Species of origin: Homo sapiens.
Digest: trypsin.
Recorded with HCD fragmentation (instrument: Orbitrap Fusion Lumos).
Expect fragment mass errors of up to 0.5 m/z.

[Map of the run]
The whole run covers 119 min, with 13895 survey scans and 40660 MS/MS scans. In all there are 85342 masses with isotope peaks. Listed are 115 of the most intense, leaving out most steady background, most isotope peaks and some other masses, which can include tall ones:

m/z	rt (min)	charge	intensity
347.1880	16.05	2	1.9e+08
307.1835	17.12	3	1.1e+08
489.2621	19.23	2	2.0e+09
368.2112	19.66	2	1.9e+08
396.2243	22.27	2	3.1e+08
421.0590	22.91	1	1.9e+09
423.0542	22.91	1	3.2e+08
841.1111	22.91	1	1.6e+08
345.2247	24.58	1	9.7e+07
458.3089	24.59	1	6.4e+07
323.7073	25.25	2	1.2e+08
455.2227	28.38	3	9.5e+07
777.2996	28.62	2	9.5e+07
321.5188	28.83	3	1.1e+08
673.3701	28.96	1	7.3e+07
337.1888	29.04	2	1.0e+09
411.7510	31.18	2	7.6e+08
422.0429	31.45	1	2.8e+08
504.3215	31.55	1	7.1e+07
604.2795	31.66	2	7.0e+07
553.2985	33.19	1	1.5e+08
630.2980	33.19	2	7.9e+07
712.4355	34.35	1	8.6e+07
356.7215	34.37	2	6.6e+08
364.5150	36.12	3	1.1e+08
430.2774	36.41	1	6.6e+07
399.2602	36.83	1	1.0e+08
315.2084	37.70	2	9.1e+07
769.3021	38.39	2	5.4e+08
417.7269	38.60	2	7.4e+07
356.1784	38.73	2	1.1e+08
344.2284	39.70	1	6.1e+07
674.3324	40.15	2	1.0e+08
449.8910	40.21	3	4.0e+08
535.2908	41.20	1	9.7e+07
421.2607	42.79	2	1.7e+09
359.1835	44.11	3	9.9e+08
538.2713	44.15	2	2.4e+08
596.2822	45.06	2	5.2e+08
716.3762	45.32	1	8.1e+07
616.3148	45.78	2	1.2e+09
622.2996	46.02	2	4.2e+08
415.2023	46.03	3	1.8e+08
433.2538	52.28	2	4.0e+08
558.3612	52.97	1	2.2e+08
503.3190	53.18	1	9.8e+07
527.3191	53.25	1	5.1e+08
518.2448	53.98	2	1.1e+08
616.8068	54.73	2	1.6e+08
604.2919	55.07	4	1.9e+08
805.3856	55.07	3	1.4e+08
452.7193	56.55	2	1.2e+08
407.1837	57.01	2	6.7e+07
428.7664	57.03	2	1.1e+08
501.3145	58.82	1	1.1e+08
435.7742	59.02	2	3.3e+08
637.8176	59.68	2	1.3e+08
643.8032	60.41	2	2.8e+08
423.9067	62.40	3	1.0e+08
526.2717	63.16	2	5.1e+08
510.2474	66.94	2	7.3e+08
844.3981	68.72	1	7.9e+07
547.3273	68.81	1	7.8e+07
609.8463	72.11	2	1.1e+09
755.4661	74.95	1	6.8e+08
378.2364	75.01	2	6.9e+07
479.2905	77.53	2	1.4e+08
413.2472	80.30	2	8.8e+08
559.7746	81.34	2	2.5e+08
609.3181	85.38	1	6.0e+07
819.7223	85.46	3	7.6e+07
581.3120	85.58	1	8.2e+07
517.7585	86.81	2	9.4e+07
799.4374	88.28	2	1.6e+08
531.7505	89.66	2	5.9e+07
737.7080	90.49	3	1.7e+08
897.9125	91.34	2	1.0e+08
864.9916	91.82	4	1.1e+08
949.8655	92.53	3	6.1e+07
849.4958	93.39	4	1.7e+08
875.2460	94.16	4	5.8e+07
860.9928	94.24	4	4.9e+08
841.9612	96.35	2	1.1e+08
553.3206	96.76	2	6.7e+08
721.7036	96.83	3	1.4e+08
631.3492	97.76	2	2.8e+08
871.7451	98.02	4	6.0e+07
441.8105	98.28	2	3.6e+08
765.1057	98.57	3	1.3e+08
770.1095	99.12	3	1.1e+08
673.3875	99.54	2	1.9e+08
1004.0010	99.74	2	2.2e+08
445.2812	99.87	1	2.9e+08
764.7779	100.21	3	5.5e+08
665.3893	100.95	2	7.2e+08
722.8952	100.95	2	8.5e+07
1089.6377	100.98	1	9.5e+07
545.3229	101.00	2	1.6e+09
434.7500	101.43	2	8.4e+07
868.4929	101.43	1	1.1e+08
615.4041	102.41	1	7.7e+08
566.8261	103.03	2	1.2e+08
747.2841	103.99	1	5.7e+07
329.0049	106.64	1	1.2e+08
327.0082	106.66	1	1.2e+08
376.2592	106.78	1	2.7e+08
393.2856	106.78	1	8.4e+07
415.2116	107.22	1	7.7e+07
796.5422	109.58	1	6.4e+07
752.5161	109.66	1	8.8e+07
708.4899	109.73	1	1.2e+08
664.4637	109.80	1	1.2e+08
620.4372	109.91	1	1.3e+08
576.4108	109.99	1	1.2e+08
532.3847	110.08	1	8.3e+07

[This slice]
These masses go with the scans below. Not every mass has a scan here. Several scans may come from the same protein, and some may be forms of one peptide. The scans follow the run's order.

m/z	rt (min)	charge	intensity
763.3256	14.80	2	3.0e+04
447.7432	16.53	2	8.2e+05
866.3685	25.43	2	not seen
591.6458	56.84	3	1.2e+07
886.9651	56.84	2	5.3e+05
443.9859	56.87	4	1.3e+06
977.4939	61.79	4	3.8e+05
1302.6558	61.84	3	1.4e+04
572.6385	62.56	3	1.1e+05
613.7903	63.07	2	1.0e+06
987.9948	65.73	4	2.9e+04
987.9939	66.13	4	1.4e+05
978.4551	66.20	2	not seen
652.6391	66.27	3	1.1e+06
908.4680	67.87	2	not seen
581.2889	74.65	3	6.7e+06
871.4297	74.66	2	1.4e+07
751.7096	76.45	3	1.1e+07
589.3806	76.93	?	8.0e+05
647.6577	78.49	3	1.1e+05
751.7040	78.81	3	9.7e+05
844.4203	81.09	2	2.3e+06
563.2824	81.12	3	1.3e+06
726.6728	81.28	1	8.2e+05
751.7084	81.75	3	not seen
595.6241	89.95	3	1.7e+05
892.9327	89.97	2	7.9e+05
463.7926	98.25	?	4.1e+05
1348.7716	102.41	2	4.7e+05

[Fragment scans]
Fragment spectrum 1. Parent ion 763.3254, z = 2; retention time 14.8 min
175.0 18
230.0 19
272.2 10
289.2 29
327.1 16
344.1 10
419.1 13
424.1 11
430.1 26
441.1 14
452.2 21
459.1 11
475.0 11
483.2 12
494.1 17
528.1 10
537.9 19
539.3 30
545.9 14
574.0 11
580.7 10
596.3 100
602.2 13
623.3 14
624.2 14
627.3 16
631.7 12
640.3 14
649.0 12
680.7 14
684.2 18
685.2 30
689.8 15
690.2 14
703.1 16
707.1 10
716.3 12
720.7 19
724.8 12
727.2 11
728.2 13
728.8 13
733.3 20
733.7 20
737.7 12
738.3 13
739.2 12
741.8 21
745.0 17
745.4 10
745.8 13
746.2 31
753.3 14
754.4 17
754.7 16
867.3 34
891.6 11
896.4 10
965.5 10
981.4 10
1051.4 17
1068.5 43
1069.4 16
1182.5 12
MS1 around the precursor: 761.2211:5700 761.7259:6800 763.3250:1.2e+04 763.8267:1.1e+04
Assignments:
175.0 y1+
230.0 b2+
272.2 y2-NH3+
289.2 y2+
327.1 b3-NH3+
344.1 b3+
430.1 a4+
441.1 b4-NH3+
452.2 y3+
528.1 b5-NH3+
539.3 y4+
596.3 y5+
649.0 y11++
753.3 y6+
754.4 prec-H2O++
867.3 y7+
981.4 y8+
1051.4 y9-NH3+
1068.5 y9+
1069.4 y9+ isotope
1182.5 y10+
Proposed peptide: DNNNSNNR[+0.9840]GSYNR (90%)
Source protein: Heterogeneous nuclear ribonucleoprotein U-like protein 1 (HNRNPUL1, Q9BUJ2)

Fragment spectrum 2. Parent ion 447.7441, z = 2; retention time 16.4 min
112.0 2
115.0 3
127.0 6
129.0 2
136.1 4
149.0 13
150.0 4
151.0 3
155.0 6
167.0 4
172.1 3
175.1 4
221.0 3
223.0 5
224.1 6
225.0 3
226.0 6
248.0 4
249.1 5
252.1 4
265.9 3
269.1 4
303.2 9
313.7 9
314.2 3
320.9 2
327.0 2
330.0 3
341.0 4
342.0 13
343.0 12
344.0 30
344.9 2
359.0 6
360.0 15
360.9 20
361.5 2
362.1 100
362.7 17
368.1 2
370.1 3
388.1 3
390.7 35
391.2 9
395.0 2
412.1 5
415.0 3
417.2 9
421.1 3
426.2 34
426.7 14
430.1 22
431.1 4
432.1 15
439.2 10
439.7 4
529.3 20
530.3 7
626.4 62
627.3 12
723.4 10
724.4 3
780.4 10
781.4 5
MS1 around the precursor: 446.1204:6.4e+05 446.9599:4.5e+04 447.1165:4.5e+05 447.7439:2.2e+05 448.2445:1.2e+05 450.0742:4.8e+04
Assignments:
115.0 b1+
172.1 b2+
175.1 y1+
269.1 b3+
303.2 y2+
313.7 y5++
360.9 b7++
362.1 y6++
390.7 y7++
529.3 y4+
530.3 y4+ isotope
626.4 y5+
627.3 y5+ isotope
723.4 y6+
724.4 y6+ isotope
780.4 y7+
781.4 y7+ isotope
Proposed peptide: [+43.0058]-AGPPPEKR (85%) / none of these (15%)
Source protein: Heterogeneous nuclear ribonucleoprotein U-like protein 1 (HNRNPUL1, Q9BUJ2)

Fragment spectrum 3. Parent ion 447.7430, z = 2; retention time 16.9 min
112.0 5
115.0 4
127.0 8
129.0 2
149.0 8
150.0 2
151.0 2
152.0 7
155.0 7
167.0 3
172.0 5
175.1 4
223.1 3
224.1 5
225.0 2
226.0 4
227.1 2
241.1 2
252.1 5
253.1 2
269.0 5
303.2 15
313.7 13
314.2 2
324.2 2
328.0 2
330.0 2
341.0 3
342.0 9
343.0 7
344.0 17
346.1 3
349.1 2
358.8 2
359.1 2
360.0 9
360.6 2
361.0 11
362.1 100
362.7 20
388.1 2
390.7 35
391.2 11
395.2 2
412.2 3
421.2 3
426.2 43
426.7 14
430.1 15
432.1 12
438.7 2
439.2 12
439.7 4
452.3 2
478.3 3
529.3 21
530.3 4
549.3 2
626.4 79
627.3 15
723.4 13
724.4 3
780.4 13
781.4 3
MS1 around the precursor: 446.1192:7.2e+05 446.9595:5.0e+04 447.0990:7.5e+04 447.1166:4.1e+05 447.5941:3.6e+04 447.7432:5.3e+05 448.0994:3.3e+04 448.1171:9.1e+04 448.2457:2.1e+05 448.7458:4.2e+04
The same precursor as scan 2. Shared peaks include scan 2's y2+, y4+, y5+, y5++, y6+, y6++, y7+ and y7++.
Assignments:
115.0 b1+
172.0 b2+
175.1 y1+
241.1 a3+
269.0 b3+
303.2 y2+
313.7 y5++
362.1 y6++
390.7 y7++
529.3 y4+
530.3 y4+ isotope
626.4 y5+
627.3 y5+ isotope
723.4 y6+
724.4 y6+ isotope
780.4 y7+
781.4 y7+ isotope
Proposed peptide: [+43.0058]-AGPPPEKR (85%) / none of these (15%)
Source protein: Heterogeneous nuclear ribonucleoprotein U-like protein 1 (HNRNPUL1, Q9BUJ2)

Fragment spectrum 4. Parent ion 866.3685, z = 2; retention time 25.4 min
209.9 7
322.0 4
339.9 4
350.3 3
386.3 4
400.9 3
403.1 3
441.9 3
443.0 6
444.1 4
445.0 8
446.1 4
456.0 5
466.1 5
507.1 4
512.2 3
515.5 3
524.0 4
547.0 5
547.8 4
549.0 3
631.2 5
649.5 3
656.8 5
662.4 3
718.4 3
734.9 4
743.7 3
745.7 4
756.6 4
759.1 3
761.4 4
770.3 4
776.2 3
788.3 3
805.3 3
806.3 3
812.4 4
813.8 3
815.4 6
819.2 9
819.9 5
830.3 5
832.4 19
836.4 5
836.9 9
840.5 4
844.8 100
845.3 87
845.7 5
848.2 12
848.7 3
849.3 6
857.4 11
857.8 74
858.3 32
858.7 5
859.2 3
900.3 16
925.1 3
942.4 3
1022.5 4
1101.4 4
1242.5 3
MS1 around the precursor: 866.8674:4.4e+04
Assignments:
403.1 y3+
718.4 y6+
815.4 y7-NH3+
832.4 y7+
857.8 prec-H2O++
858.3 prec-NH3++
900.3 b7+
1242.5 b10+
Proposed peptide: [+43.0058]-WGNNNRDNNNSNNR (40%) / none of these (60%)
Source protein: Heterogeneous nuclear ribonucleoprotein U-like protein 1 (HNRNPUL1, Q9BUJ2), if the peptide is right

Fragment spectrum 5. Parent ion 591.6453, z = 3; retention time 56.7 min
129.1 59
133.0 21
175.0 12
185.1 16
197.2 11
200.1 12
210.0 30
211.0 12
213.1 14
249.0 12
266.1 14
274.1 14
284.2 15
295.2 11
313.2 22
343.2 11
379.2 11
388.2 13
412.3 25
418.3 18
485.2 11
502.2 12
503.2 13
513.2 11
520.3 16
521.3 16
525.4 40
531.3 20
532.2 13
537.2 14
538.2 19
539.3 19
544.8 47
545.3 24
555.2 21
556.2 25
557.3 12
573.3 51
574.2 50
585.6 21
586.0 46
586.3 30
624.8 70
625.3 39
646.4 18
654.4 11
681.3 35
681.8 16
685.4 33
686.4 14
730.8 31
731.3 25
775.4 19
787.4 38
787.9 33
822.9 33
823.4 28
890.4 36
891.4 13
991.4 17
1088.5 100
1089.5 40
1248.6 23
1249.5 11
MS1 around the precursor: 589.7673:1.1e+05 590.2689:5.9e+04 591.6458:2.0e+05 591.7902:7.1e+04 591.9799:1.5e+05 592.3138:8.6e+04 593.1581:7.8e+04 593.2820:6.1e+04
Assignments:
175.0 y1+
200.1 b2+
266.1 y4++
295.2 b3-H2O+
313.2 b3+
343.2 b6++
388.2 y6++
412.3 b4+
418.3 y3+
525.4 b5+
531.3 y4+
544.8 y9++
555.2 b10-H2O++
586.0 prec-H2O+++
624.8 y10++
646.4 y5+
681.3 y11++
685.4 b6+
686.4 b6+ isotope
730.8 y12++
775.4 y6+
787.4 y13++
822.9 y14++
890.4 y7+
891.4 y7+ isotope
991.4 y8+
1088.5 y9+
1089.5 y9+ isotope
1248.6 y10+
1249.5 y10+ isotope
Proposed peptide: KAIVIC[+57.0215]PTDEDLKDR (99%)
Source protein: Heterogeneous nuclear ribonucleoprotein U-like protein 1 (HNRNPUL1, Q9BUJ2)

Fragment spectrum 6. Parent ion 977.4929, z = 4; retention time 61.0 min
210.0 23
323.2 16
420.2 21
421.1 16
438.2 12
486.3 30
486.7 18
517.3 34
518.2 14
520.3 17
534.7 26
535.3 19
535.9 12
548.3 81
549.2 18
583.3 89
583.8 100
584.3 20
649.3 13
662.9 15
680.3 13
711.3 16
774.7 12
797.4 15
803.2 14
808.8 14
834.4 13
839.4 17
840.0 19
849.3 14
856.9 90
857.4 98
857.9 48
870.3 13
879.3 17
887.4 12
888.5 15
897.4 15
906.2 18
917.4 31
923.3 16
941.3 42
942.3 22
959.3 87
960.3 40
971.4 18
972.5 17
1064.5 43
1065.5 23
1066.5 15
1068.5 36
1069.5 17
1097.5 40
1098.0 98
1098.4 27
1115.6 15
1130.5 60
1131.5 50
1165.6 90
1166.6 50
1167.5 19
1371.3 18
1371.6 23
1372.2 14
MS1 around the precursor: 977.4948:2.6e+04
Assignments:
438.2 b8++ or y8++
486.3 y9++
583.3 y11++
649.3 b6+
662.9 b12++
680.3 y6+
711.3 b13++ or y13++
839.4 b15++
856.9 y16++
971.4 y9+
1068.5 y10+
1069.5 y10+ isotope
1098.0 b20++
1130.5 b10+
1131.5 b10+ isotope
1165.6 y11+
1166.6 y11+ isotope
1371.6 b25++
Proposed peptide: GSYNRAPQQQPPPQQPPPPQPPPQQPPPPPSYSPAR selected as M+1 (80%) / none of these (20%)
Source protein: Heterogeneous nuclear ribonucleoprotein U-like protein 1 (HNRNPUL1, Q9BUJ2), if the peptide is right

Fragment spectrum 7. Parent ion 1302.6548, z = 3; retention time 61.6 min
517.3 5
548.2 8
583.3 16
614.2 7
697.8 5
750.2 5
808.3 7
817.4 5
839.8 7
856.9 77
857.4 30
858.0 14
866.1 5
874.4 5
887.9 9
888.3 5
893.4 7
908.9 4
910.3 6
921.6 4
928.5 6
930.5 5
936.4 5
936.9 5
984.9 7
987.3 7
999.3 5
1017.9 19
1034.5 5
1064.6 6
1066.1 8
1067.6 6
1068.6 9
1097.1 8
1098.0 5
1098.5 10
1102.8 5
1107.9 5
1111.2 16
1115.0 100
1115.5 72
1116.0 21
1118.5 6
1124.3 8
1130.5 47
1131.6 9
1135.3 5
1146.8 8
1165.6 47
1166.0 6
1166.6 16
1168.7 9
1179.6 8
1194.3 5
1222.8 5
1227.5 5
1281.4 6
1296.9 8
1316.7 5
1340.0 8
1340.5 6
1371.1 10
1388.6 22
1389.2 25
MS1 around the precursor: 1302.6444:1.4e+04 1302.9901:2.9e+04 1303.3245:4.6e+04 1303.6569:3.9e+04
Assignments:
583.3 y11++
856.9 y16++
887.9 b16++
1017.9 y19++
1068.6 y10+
1115.0 y21++
1130.5 b10+
1131.6 b10+ isotope
1165.6 y11+
1179.6 y22++
1227.5 b11+
1296.9 prec-H2O+++
1340.0 y25++
1371.1 b25++
1389.2 y26++
Proposed peptide: GSYNRAPQQQPPPQQPPPPQPPPQQPPPPPSYSPAR (90%)
Source protein: Heterogeneous nuclear ribonucleoprotein U-like protein 1 (HNRNPUL1, Q9BUJ2)

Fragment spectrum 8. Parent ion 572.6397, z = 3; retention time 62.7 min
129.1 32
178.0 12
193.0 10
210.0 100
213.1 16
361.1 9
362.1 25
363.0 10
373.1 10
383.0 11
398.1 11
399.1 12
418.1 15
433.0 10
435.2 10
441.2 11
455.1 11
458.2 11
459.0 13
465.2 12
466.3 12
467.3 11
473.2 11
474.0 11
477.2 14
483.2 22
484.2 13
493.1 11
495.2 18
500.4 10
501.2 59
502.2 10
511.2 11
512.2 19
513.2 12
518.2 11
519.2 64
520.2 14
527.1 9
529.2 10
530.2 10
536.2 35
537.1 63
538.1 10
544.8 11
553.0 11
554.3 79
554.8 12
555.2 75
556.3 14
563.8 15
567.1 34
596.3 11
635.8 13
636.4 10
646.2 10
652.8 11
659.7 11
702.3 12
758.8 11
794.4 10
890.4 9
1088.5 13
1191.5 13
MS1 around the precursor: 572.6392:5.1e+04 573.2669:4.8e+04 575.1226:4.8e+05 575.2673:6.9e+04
Relative to scan 5, this peptide measures about 57.02 Da lighter. Recurring here: that scan's y3+, y5+, y7+, y9+ and y9++. Shifted by that mass, divided by the ion's charge: scan 5's y10+ to 1191.5, y10++ to 596.3, y11++ to 652.8, y12++ to 702.3, y13++ to 758.8.
Assignments:
210.0 y3++
398.1 y10+++
418.1 y3+
530.2 y14+++
536.2 b10++
544.8 y9++
567.1 prec-H2O+++
596.3 y10++
646.2 y5+
652.8 y11++
702.3 y12++
758.8 y13++
794.4 y14++
890.4 y7+
1088.5 y9+
1191.5 y10+
Proposed peptide: KAIVICPTDEDLKDR (99%)
Source protein: Heterogeneous nuclear ribonucleoprotein U-like protein 1 (HNRNPUL1, Q9BUJ2)

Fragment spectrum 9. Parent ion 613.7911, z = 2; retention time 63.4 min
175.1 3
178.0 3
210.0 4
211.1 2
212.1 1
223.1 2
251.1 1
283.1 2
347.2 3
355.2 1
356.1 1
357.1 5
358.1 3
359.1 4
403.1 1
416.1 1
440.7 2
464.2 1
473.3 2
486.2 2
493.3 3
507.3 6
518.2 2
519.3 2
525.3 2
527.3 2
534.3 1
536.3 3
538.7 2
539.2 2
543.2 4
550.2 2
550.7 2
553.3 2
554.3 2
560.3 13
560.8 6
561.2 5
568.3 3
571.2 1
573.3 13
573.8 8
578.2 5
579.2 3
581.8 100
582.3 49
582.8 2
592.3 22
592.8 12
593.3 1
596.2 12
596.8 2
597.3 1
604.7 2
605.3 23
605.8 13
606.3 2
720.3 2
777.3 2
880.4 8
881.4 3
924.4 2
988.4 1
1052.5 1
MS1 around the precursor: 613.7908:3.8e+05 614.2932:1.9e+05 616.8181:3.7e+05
Assignments:
175.1 y1+
347.2 b2+
507.3 y4+
573.3 b4-H2O+
880.4 y7+
881.4 y7+ isotope
Proposed peptide: [+43.0058]-M[+15.9949]RPFEGFQR (35%) / none of these (65%)
Source protein: Heterogeneous nuclear ribonucleoprotein U-like protein 1 (HNRNPUL1, Q9BUJ2), if the peptide is right

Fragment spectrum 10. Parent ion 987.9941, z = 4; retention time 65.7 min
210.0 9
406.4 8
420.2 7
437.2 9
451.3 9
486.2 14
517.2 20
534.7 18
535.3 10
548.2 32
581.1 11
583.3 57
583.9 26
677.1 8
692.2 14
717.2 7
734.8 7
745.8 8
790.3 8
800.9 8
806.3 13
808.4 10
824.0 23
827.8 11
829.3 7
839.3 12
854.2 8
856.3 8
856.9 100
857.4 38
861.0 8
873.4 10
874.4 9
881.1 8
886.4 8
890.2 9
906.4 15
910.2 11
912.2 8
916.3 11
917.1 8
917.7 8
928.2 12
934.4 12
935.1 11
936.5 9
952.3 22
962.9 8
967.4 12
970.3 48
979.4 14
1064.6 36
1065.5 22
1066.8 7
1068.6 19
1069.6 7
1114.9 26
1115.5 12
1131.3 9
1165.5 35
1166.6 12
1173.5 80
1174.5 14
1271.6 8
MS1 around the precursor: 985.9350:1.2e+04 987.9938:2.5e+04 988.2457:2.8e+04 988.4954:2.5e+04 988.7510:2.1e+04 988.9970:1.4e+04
Assignments: none
Proposed peptide: no reliable match

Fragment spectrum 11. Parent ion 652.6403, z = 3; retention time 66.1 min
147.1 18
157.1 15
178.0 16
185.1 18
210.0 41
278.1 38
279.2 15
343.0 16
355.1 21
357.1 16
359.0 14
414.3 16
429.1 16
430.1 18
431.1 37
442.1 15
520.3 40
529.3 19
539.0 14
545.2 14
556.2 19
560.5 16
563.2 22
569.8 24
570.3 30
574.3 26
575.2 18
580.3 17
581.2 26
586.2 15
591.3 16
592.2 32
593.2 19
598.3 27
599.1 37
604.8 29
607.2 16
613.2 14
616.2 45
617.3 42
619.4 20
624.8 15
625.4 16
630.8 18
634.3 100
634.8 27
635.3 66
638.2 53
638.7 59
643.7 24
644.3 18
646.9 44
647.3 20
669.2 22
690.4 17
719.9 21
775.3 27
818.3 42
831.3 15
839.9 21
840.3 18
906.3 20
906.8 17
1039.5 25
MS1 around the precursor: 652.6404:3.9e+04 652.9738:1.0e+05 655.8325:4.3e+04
Assignments:
147.1 y1+
278.1 y2+
414.3 y7++
520.3 y4+
570.3 y10++
604.8 y16+++
619.4 y5+
634.3 b11++
646.9 prec-H2O+++
669.2 b12++
690.4 y6+
719.9 y13++
775.3 b14++ or y14-H2O++
818.3 b7+
839.9 b15++ or y15-H2O++
906.3 y16++
1039.5 y9+
Proposed peptide: [+43.0058]-TDEEGKDVPDHAVLEMK (85%) / none of these (15%)
Source protein: Heterogeneous nuclear ribonucleoprotein U-like protein 1 (HNRNPUL1, Q9BUJ2)

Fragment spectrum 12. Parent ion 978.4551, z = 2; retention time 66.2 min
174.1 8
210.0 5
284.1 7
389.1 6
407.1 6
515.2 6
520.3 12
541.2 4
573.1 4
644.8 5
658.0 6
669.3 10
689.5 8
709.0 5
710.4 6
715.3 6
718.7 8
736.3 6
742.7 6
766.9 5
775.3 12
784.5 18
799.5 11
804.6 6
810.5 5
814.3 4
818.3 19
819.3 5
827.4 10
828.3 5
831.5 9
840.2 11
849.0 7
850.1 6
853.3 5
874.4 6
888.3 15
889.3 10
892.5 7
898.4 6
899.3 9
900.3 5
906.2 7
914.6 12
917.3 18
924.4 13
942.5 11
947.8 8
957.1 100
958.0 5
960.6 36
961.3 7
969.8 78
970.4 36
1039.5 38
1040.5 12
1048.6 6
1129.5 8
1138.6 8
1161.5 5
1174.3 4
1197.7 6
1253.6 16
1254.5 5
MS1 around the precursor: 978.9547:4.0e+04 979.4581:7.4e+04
Same neutral mass as scan 11, at another charge and at about the same time. The peaks in common include that scan's b7+, b12++, y4+ and y9+.
Assignments:
389.1 b3+
407.1 y3+
520.3 y4+
669.3 b12++
784.5 y14++
810.5 y7-NH3+
818.3 b7+
819.3 b7+ isotope
827.4 y7+
828.3 y7+ isotope
849.0 y15++
917.3 b8+
924.4 y8-H2O+
942.5 y8+
969.8 prec-H2O++
970.4 prec-NH3++
1039.5 y9+
1040.5 y9+ isotope
1129.5 b10+
1138.6 y10+
1253.6 y11+
1254.5 y11+ isotope
Proposed peptide: [+43.0058]-TDEEGKDVPDHAVLEMK (85%) / none of these (15%)
Source protein: Heterogeneous nuclear ribonucleoprotein U-like protein 1 (HNRNPUL1, Q9BUJ2)

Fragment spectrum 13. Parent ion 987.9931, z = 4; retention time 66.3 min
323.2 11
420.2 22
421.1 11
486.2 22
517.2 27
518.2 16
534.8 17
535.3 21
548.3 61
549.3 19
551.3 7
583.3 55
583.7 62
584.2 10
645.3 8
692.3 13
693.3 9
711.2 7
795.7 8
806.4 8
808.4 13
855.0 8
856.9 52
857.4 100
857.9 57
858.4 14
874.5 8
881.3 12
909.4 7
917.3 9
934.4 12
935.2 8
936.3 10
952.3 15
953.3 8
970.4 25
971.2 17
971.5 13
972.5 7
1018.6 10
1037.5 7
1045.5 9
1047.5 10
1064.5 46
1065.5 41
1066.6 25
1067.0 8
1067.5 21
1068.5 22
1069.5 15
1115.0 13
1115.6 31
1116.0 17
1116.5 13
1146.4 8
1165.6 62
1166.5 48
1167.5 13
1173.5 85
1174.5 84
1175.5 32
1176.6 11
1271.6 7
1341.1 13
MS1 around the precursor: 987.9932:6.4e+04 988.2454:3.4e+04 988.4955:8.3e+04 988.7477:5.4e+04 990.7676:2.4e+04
Assignments:
323.2 a3+
486.2 y9++
534.8 y10++
583.3 y11++
692.3 b6+
711.2 y13++
808.4 y15++
856.9 y16++
874.5 y8+
909.4 b16++
917.3 b8+
1045.5 b9+
1067.0 y20++
1068.5 y10+
1069.5 y10+ isotope
1115.6 y21++
1165.6 y11+
1166.5 y11+ isotope
1173.5 b10+
Proposed peptide: [+43.0058]-GSYNRAPQQQPPPQQPPPPQPPPQQPPPPPSYSPAR (30%) / none of these (70%)
Source protein: Heterogeneous nuclear ribonucleoprotein U-like protein 1 (HNRNPUL1, Q9BUJ2), if the peptide is right

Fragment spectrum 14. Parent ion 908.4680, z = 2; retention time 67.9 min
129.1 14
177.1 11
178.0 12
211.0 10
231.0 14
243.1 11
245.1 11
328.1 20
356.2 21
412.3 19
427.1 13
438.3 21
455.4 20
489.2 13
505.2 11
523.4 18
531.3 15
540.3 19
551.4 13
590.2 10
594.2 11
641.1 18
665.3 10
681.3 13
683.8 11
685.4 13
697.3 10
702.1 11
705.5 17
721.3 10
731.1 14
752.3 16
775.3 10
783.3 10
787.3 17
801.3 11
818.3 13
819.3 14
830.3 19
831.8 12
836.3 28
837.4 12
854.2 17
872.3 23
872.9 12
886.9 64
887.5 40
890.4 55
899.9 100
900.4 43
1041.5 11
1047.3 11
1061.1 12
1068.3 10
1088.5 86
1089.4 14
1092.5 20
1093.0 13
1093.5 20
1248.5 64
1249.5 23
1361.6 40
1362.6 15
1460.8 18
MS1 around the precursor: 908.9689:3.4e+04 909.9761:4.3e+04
Assignments: none
Proposed peptide: unknown

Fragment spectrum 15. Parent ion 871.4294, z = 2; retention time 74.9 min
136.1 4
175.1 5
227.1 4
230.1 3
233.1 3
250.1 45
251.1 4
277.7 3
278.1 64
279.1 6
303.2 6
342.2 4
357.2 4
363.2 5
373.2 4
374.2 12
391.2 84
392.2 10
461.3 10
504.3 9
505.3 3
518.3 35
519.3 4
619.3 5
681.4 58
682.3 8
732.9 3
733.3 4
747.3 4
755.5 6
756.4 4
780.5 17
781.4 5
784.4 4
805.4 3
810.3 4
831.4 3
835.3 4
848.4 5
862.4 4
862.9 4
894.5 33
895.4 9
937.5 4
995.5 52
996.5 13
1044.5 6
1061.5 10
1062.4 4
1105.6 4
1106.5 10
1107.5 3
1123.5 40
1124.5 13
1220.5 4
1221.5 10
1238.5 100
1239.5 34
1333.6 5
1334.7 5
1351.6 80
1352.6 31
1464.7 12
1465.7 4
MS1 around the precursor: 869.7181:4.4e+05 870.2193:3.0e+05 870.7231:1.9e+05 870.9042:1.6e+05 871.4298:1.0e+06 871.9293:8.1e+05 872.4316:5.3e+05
Assignments:
136.1 immonium Y
175.1 y1+
250.1 a2+
278.1 b2+
303.2 y2+
357.2 y3-NH3+
363.2 a3+
373.2 b3-H2O+
374.2 y3+ or b3-NH3+
391.2 b3+
392.2 b3+ isotope
461.3 y4+
504.3 b4+
505.3 b4+ isotope
518.3 y5+
519.3 y5+ isotope
619.3 b5+
681.4 y6+
682.3 y6+ isotope
732.9 y13++
747.3 b6+
780.5 y7+
781.4 y7+ isotope
805.4 y14-H2O++
831.4 b7-NH3+
848.4 b7+
862.4 prec-H2O++
894.5 y8+
895.4 y8+ isotope
995.5 y9+
996.5 y9+ isotope
1044.5 b9-NH3+
1061.5 b9+
1062.4 b9+ isotope
1105.6 y10-H2O+
1106.5 y10-NH3+
1107.5 y10-NH3+ isotope
1123.5 y10+
1124.5 y10+ isotope
1220.5 y11-H2O+
1221.5 y11-NH3+
1238.5 y11+
1239.5 y11+ isotope
1333.6 y12-H2O+
1334.7 y12-NH3+
1351.6 y12+
1352.6 y12+ isotope
1464.7 y13+
1465.7 y13+ isotope
Proposed peptide: NYILDQTNVYGSAQR (99%)
Source protein: Heterogeneous nuclear ribonucleoprotein U-like protein 1 (HNRNPUL1, Q9BUJ2)

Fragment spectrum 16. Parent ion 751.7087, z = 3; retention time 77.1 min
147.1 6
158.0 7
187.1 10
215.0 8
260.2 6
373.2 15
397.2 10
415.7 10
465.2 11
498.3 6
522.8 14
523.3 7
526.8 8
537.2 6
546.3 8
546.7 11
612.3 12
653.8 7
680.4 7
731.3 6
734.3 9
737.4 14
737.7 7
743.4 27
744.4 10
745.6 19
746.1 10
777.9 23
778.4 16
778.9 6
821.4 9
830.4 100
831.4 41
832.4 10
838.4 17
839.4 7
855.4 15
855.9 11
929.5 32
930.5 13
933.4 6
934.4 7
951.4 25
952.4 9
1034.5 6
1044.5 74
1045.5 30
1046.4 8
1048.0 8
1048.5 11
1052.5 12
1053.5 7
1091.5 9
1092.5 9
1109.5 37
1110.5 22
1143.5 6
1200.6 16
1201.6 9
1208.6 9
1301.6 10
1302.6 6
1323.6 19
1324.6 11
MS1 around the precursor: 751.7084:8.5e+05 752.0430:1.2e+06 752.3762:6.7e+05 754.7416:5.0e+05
Assignments: none
Proposed peptide: unassigned

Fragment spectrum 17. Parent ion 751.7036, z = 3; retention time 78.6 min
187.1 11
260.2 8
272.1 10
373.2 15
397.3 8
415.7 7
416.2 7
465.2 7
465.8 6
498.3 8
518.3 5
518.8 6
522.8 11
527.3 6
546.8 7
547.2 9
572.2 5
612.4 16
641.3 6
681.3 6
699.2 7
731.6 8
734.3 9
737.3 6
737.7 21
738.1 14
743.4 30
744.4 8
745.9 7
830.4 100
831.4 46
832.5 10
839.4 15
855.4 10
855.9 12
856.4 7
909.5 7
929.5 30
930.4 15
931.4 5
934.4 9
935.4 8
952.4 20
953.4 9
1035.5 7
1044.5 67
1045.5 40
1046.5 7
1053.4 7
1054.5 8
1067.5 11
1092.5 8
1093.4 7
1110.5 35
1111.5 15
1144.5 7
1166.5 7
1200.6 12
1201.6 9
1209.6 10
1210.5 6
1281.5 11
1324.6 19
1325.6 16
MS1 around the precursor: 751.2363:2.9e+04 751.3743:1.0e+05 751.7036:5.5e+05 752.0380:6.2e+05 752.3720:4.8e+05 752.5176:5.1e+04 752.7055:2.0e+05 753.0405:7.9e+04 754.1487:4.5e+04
Assignments: none
Proposed peptide: unknown

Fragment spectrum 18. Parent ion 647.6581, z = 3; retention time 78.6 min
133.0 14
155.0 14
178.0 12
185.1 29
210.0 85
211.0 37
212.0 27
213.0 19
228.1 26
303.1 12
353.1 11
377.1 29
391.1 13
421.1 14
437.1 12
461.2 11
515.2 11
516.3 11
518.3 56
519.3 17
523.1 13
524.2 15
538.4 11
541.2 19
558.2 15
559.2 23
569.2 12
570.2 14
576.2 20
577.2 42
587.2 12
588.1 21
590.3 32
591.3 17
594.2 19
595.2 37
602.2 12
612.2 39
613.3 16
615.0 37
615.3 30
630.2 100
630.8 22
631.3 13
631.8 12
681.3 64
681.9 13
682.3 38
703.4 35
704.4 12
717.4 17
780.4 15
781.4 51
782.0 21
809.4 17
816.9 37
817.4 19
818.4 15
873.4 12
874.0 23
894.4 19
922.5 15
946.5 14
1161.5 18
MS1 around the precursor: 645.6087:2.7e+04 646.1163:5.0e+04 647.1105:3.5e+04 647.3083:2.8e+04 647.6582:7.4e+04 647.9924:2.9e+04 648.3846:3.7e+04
Relative to scan 15, this peptide measures about 199.11 Da heavier. Recurring here: scan 15's y2+, y4+, y5+, y6+, y7+ and y8+. Shifted by that mass: that scan's b3+ to 590.3 (b4+ here), b4+ to 703.4 (b5+ here), b6+ to 946.5 (b7+ here).
Assignments:
303.1 y2+
461.2 y4+
518.3 y5+
519.3 y5+ isotope
524.2 b8++
590.3 b4+
630.8 b10++
681.3 y6+
703.4 b5+
704.4 b5+ isotope
780.4 y7+
894.4 y8+
946.5 b7+
1161.5 b9+
Proposed peptide: [+43.0058]-RNYILDQTNVYGSAQR (55%) / none of these (45%)
Source protein: Heterogeneous nuclear ribonucleoprotein U-like protein 1 (HNRNPUL1, Q9BUJ2), if the peptide is right

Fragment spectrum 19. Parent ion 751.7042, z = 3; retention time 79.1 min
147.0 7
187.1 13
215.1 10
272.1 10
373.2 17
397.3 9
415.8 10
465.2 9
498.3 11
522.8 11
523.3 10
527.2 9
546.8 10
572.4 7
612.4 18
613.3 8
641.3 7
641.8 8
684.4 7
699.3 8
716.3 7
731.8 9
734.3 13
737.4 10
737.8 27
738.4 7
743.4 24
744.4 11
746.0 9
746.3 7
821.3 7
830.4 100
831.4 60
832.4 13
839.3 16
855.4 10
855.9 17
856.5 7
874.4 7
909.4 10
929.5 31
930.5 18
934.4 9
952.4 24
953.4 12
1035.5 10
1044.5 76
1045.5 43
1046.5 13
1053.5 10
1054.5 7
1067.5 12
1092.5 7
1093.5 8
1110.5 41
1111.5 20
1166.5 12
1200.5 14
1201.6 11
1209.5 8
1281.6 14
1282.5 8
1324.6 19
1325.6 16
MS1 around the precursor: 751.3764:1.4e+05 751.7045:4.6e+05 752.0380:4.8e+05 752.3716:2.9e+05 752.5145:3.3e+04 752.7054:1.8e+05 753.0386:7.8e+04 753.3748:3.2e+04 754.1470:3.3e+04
Assignments: none
Proposed peptide: no reliable match

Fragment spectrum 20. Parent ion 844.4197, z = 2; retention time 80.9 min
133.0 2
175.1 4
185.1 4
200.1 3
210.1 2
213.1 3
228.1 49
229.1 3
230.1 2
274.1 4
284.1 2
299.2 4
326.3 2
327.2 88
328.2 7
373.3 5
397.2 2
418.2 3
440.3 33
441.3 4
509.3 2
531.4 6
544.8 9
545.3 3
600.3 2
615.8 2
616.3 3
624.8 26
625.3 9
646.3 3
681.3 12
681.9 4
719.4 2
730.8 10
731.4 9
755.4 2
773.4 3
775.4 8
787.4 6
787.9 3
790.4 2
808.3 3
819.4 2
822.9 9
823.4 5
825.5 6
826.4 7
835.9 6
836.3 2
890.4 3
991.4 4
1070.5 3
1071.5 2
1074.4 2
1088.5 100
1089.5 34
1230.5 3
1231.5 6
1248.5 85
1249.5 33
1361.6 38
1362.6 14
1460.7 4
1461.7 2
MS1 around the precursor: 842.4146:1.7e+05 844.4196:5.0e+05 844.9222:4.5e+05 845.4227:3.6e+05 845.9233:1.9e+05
Compared with scan 8, the neutral mass is about 28.07 Da lighter. Recurring here: that scan's y3+, y5+, y7+, y9+ and y9++.
Assignments:
175.1 y1+
200.1 a2+
210.1 b2-H2O+
228.1 b2+
299.2 a3+
327.2 b3+
418.2 y3+
440.3 b4+
441.3 b4+ isotope
531.4 y4+
544.8 y9++
600.3 b5+
615.8 y10-H2O++
624.8 y10++
646.3 y5+
681.3 y11++
730.8 y12++
775.4 y6+
787.4 y13++
890.4 y7+
991.4 y8+
1070.5 y9-H2O+
1088.5 y9+
1089.5 y9+ isotope
1230.5 y10-H2O+
1231.5 y10-NH3+
1248.5 y10+
1249.5 y10+ isotope
1361.6 y11+
1362.6 y11+ isotope
1460.7 y12+
1461.7 y12+ isotope
Proposed peptide: [+43.0058]-AIVIC[+57.0215]PTDEDLKDR (85%) / none of these (15%)
Source protein: Heterogeneous nuclear ribonucleoprotein U-like protein 1 (HNRNPUL1, Q9BUJ2)

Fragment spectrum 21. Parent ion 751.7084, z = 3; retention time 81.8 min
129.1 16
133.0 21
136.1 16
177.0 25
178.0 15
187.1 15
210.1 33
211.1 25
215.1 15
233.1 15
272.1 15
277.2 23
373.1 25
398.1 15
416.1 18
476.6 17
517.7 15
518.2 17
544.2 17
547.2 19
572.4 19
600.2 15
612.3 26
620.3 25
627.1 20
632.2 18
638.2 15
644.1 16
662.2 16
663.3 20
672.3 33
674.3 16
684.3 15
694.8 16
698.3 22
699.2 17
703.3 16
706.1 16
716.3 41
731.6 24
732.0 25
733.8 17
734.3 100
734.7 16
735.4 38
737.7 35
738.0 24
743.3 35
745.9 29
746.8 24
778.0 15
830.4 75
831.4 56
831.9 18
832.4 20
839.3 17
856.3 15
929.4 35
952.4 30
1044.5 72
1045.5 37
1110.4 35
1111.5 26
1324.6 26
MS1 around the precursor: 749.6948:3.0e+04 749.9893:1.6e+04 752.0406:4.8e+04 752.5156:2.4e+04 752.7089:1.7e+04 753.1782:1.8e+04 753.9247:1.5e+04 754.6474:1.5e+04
Assignments: none
Proposed peptide: no confident match

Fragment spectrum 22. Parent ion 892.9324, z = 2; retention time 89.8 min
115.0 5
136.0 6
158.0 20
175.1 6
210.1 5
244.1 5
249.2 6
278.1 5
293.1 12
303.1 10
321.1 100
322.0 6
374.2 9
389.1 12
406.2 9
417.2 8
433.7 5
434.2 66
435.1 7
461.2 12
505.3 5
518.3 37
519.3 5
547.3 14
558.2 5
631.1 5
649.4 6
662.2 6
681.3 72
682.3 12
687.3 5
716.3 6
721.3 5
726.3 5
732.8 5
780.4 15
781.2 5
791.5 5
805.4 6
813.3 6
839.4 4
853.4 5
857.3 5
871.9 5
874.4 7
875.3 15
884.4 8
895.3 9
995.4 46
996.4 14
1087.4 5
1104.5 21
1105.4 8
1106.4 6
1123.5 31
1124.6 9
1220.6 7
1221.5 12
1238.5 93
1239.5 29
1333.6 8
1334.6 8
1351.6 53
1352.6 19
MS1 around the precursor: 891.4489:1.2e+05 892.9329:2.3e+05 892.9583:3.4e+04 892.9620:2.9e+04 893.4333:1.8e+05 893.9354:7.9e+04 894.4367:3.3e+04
Relative to scan 15, this peptide measures about 43.01 Da heavier. The peaks in common include that scan's y4+, y5+, y6+, y7+, y9+, y10+, y11+ and y12+. Shifted by that mass: scan 15's b2+ to 321.1, b3+ to 434.2, b4+ to 547.3, b5+ to 662.2, b9+ to 1104.5.
Assignments:
136.0 immonium Y
158.0 b1+
175.1 y1+
293.1 a2+
303.1 y2+
321.1 b2+
374.2 y3+
406.2 a3+
417.2 b3-NH3+
434.2 b3+
435.1 b3+ isotope
461.2 y4+
518.3 y5+
547.3 b4+
662.2 b5+
681.3 y6+
682.3 y6+ isotope
780.4 y7+
781.2 y7+ isotope
805.4 y14-H2O++
874.4 b7-NH3+
995.4 y9+
996.4 y9+ isotope
1087.4 b9-NH3+
1104.5 b9+
1105.4 b9+ isotope
1123.5 y10+
1124.6 y10+ isotope
1220.6 y11-H2O+
1221.5 y11-NH3+
1238.5 y11+
1239.5 y11+ isotope
1333.6 y12-H2O+
1334.6 y12-NH3+
1351.6 y12+
1352.6 y12+ isotope
Proposed peptide: [+43.0058]-NYILDQTNVYGSAQR (90%)
Source protein: Heterogeneous nuclear ribonucleoprotein U-like protein 1 (HNRNPUL1, Q9BUJ2)

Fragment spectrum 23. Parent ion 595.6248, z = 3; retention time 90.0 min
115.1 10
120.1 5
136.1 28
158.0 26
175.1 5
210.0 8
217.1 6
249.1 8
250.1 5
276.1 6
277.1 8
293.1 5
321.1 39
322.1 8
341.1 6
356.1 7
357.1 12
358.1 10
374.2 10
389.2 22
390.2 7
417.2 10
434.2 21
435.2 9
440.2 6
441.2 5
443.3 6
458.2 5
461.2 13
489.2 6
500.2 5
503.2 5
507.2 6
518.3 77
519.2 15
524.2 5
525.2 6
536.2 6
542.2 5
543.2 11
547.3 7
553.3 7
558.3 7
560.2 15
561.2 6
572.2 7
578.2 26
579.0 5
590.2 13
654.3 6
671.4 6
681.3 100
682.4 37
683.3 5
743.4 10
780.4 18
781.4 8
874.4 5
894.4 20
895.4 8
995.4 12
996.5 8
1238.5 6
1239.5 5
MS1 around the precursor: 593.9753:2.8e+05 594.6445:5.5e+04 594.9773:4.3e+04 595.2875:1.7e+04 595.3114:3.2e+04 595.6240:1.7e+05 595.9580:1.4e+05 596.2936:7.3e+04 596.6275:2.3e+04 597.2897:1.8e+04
The same neutral mass as scan 22, at another charge and at about the same time. Recurring here: that scan's y1+, y3+, y4+, y5+, y6+, y7+, y9+ and y11+.
Assignments:
136.1 immonium Y
158.0 b1+
175.1 y1+
293.1 a2+
321.1 b2+
341.1 y6++
356.1 y3-H2O+
357.1 y3-NH3+
374.2 y3+
417.2 b3-NH3+
434.2 b3+
443.3 y4-H2O+
461.2 y4+
489.2 y9-H2O++
500.2 y5-H2O+
503.2 b8++
518.3 y5+
519.2 y5+ isotope
547.3 b4+
681.3 y6+
682.4 y6+ isotope
780.4 y7+
781.4 y7+ isotope
874.4 b7-NH3+
894.4 y8+
895.4 y8+ isotope
995.4 y9+
996.5 y9+ isotope
1238.5 y11+
1239.5 y11+ isotope
Proposed peptide: [+43.0058]-NYILDQTNVYGSAQR (85%) / none of these (15%)
Source protein: Heterogeneous nuclear ribonucleoprotein U-like protein 1 (HNRNPUL1, Q9BUJ2)

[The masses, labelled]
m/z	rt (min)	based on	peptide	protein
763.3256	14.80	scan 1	DNNNSNNR[+0.9840]GSYNR	HNRNPUL1
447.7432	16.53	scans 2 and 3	[+43.0058]-AGPPPEKR	HNRNPUL1
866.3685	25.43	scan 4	[+43.0058]-WGNNNRDNNNSNNR (only a guess)	HNRNPUL1, if the peptide is right
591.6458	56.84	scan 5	KAIVIC[+57.0215]PTDEDLKDR	HNRNPUL1
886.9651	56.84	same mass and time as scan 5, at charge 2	KAIVIC[+57.0215]PTDEDLKDR	HNRNPUL1
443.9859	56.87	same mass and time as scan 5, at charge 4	KAIVIC[+57.0215]PTDEDLKDR	HNRNPUL1
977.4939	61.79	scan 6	GSYNRAPQQQPPPQQPPPPQPPPQQPPPPPSYSPAR selected as M+1 (uncertain)	HNRNPUL1, if the peptide is right
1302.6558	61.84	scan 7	GSYNRAPQQQPPPQQPPPPQPPPQQPPPPPSYSPAR	HNRNPUL1
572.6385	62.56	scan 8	KAIVICPTDEDLKDR	HNRNPUL1
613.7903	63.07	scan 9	[+43.0058]-M[+15.9949]RPFEGFQR (only a guess)	HNRNPUL1, if the peptide is right
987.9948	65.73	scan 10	unknown	-
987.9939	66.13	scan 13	[+43.0058]-GSYNRAPQQQPPPQQPPPPQPPPQQPPPPPSYSPAR (only a guess)	HNRNPUL1, if the peptide is right
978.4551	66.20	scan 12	[+43.0058]-TDEEGKDVPDHAVLEMK	HNRNPUL1
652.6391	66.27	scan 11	[+43.0058]-TDEEGKDVPDHAVLEMK	HNRNPUL1
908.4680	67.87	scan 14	unknown	-
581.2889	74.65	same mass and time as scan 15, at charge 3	NYILDQTNVYGSAQR	HNRNPUL1
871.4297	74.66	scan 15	NYILDQTNVYGSAQR	HNRNPUL1
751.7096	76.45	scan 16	unknown	-
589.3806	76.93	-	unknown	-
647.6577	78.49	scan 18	[+43.0058]-RNYILDQTNVYGSAQR (uncertain)	HNRNPUL1, if the peptide is right
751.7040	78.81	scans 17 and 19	unknown	-
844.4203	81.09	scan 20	[+43.0058]-AIVIC[+57.0215]PTDEDLKDR	HNRNPUL1
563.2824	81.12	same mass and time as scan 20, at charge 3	[+43.0058]-AIVIC[+57.0215]PTDEDLKDR	HNRNPUL1
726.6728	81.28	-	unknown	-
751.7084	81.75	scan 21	unknown	-
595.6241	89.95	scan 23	[+43.0058]-NYILDQTNVYGSAQR	HNRNPUL1
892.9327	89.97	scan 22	[+43.0058]-NYILDQTNVYGSAQR	HNRNPUL1
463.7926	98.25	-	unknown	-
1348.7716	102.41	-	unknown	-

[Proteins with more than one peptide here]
- Scans 1, 2, 3, 5, 7, 8, 11, 12, 15, 20, 22 and 23: 7 peptides of Heterogeneous nuclear ribonucleoprotein U-like protein 1 (HNRNPUL1, Q9BUJ2). These scans cover residues 501-515, 527-541, 546-562, 601-608 and 678-721 of its 856 residues. Scans 4, 6, 9, 13 and 18 may belong here too.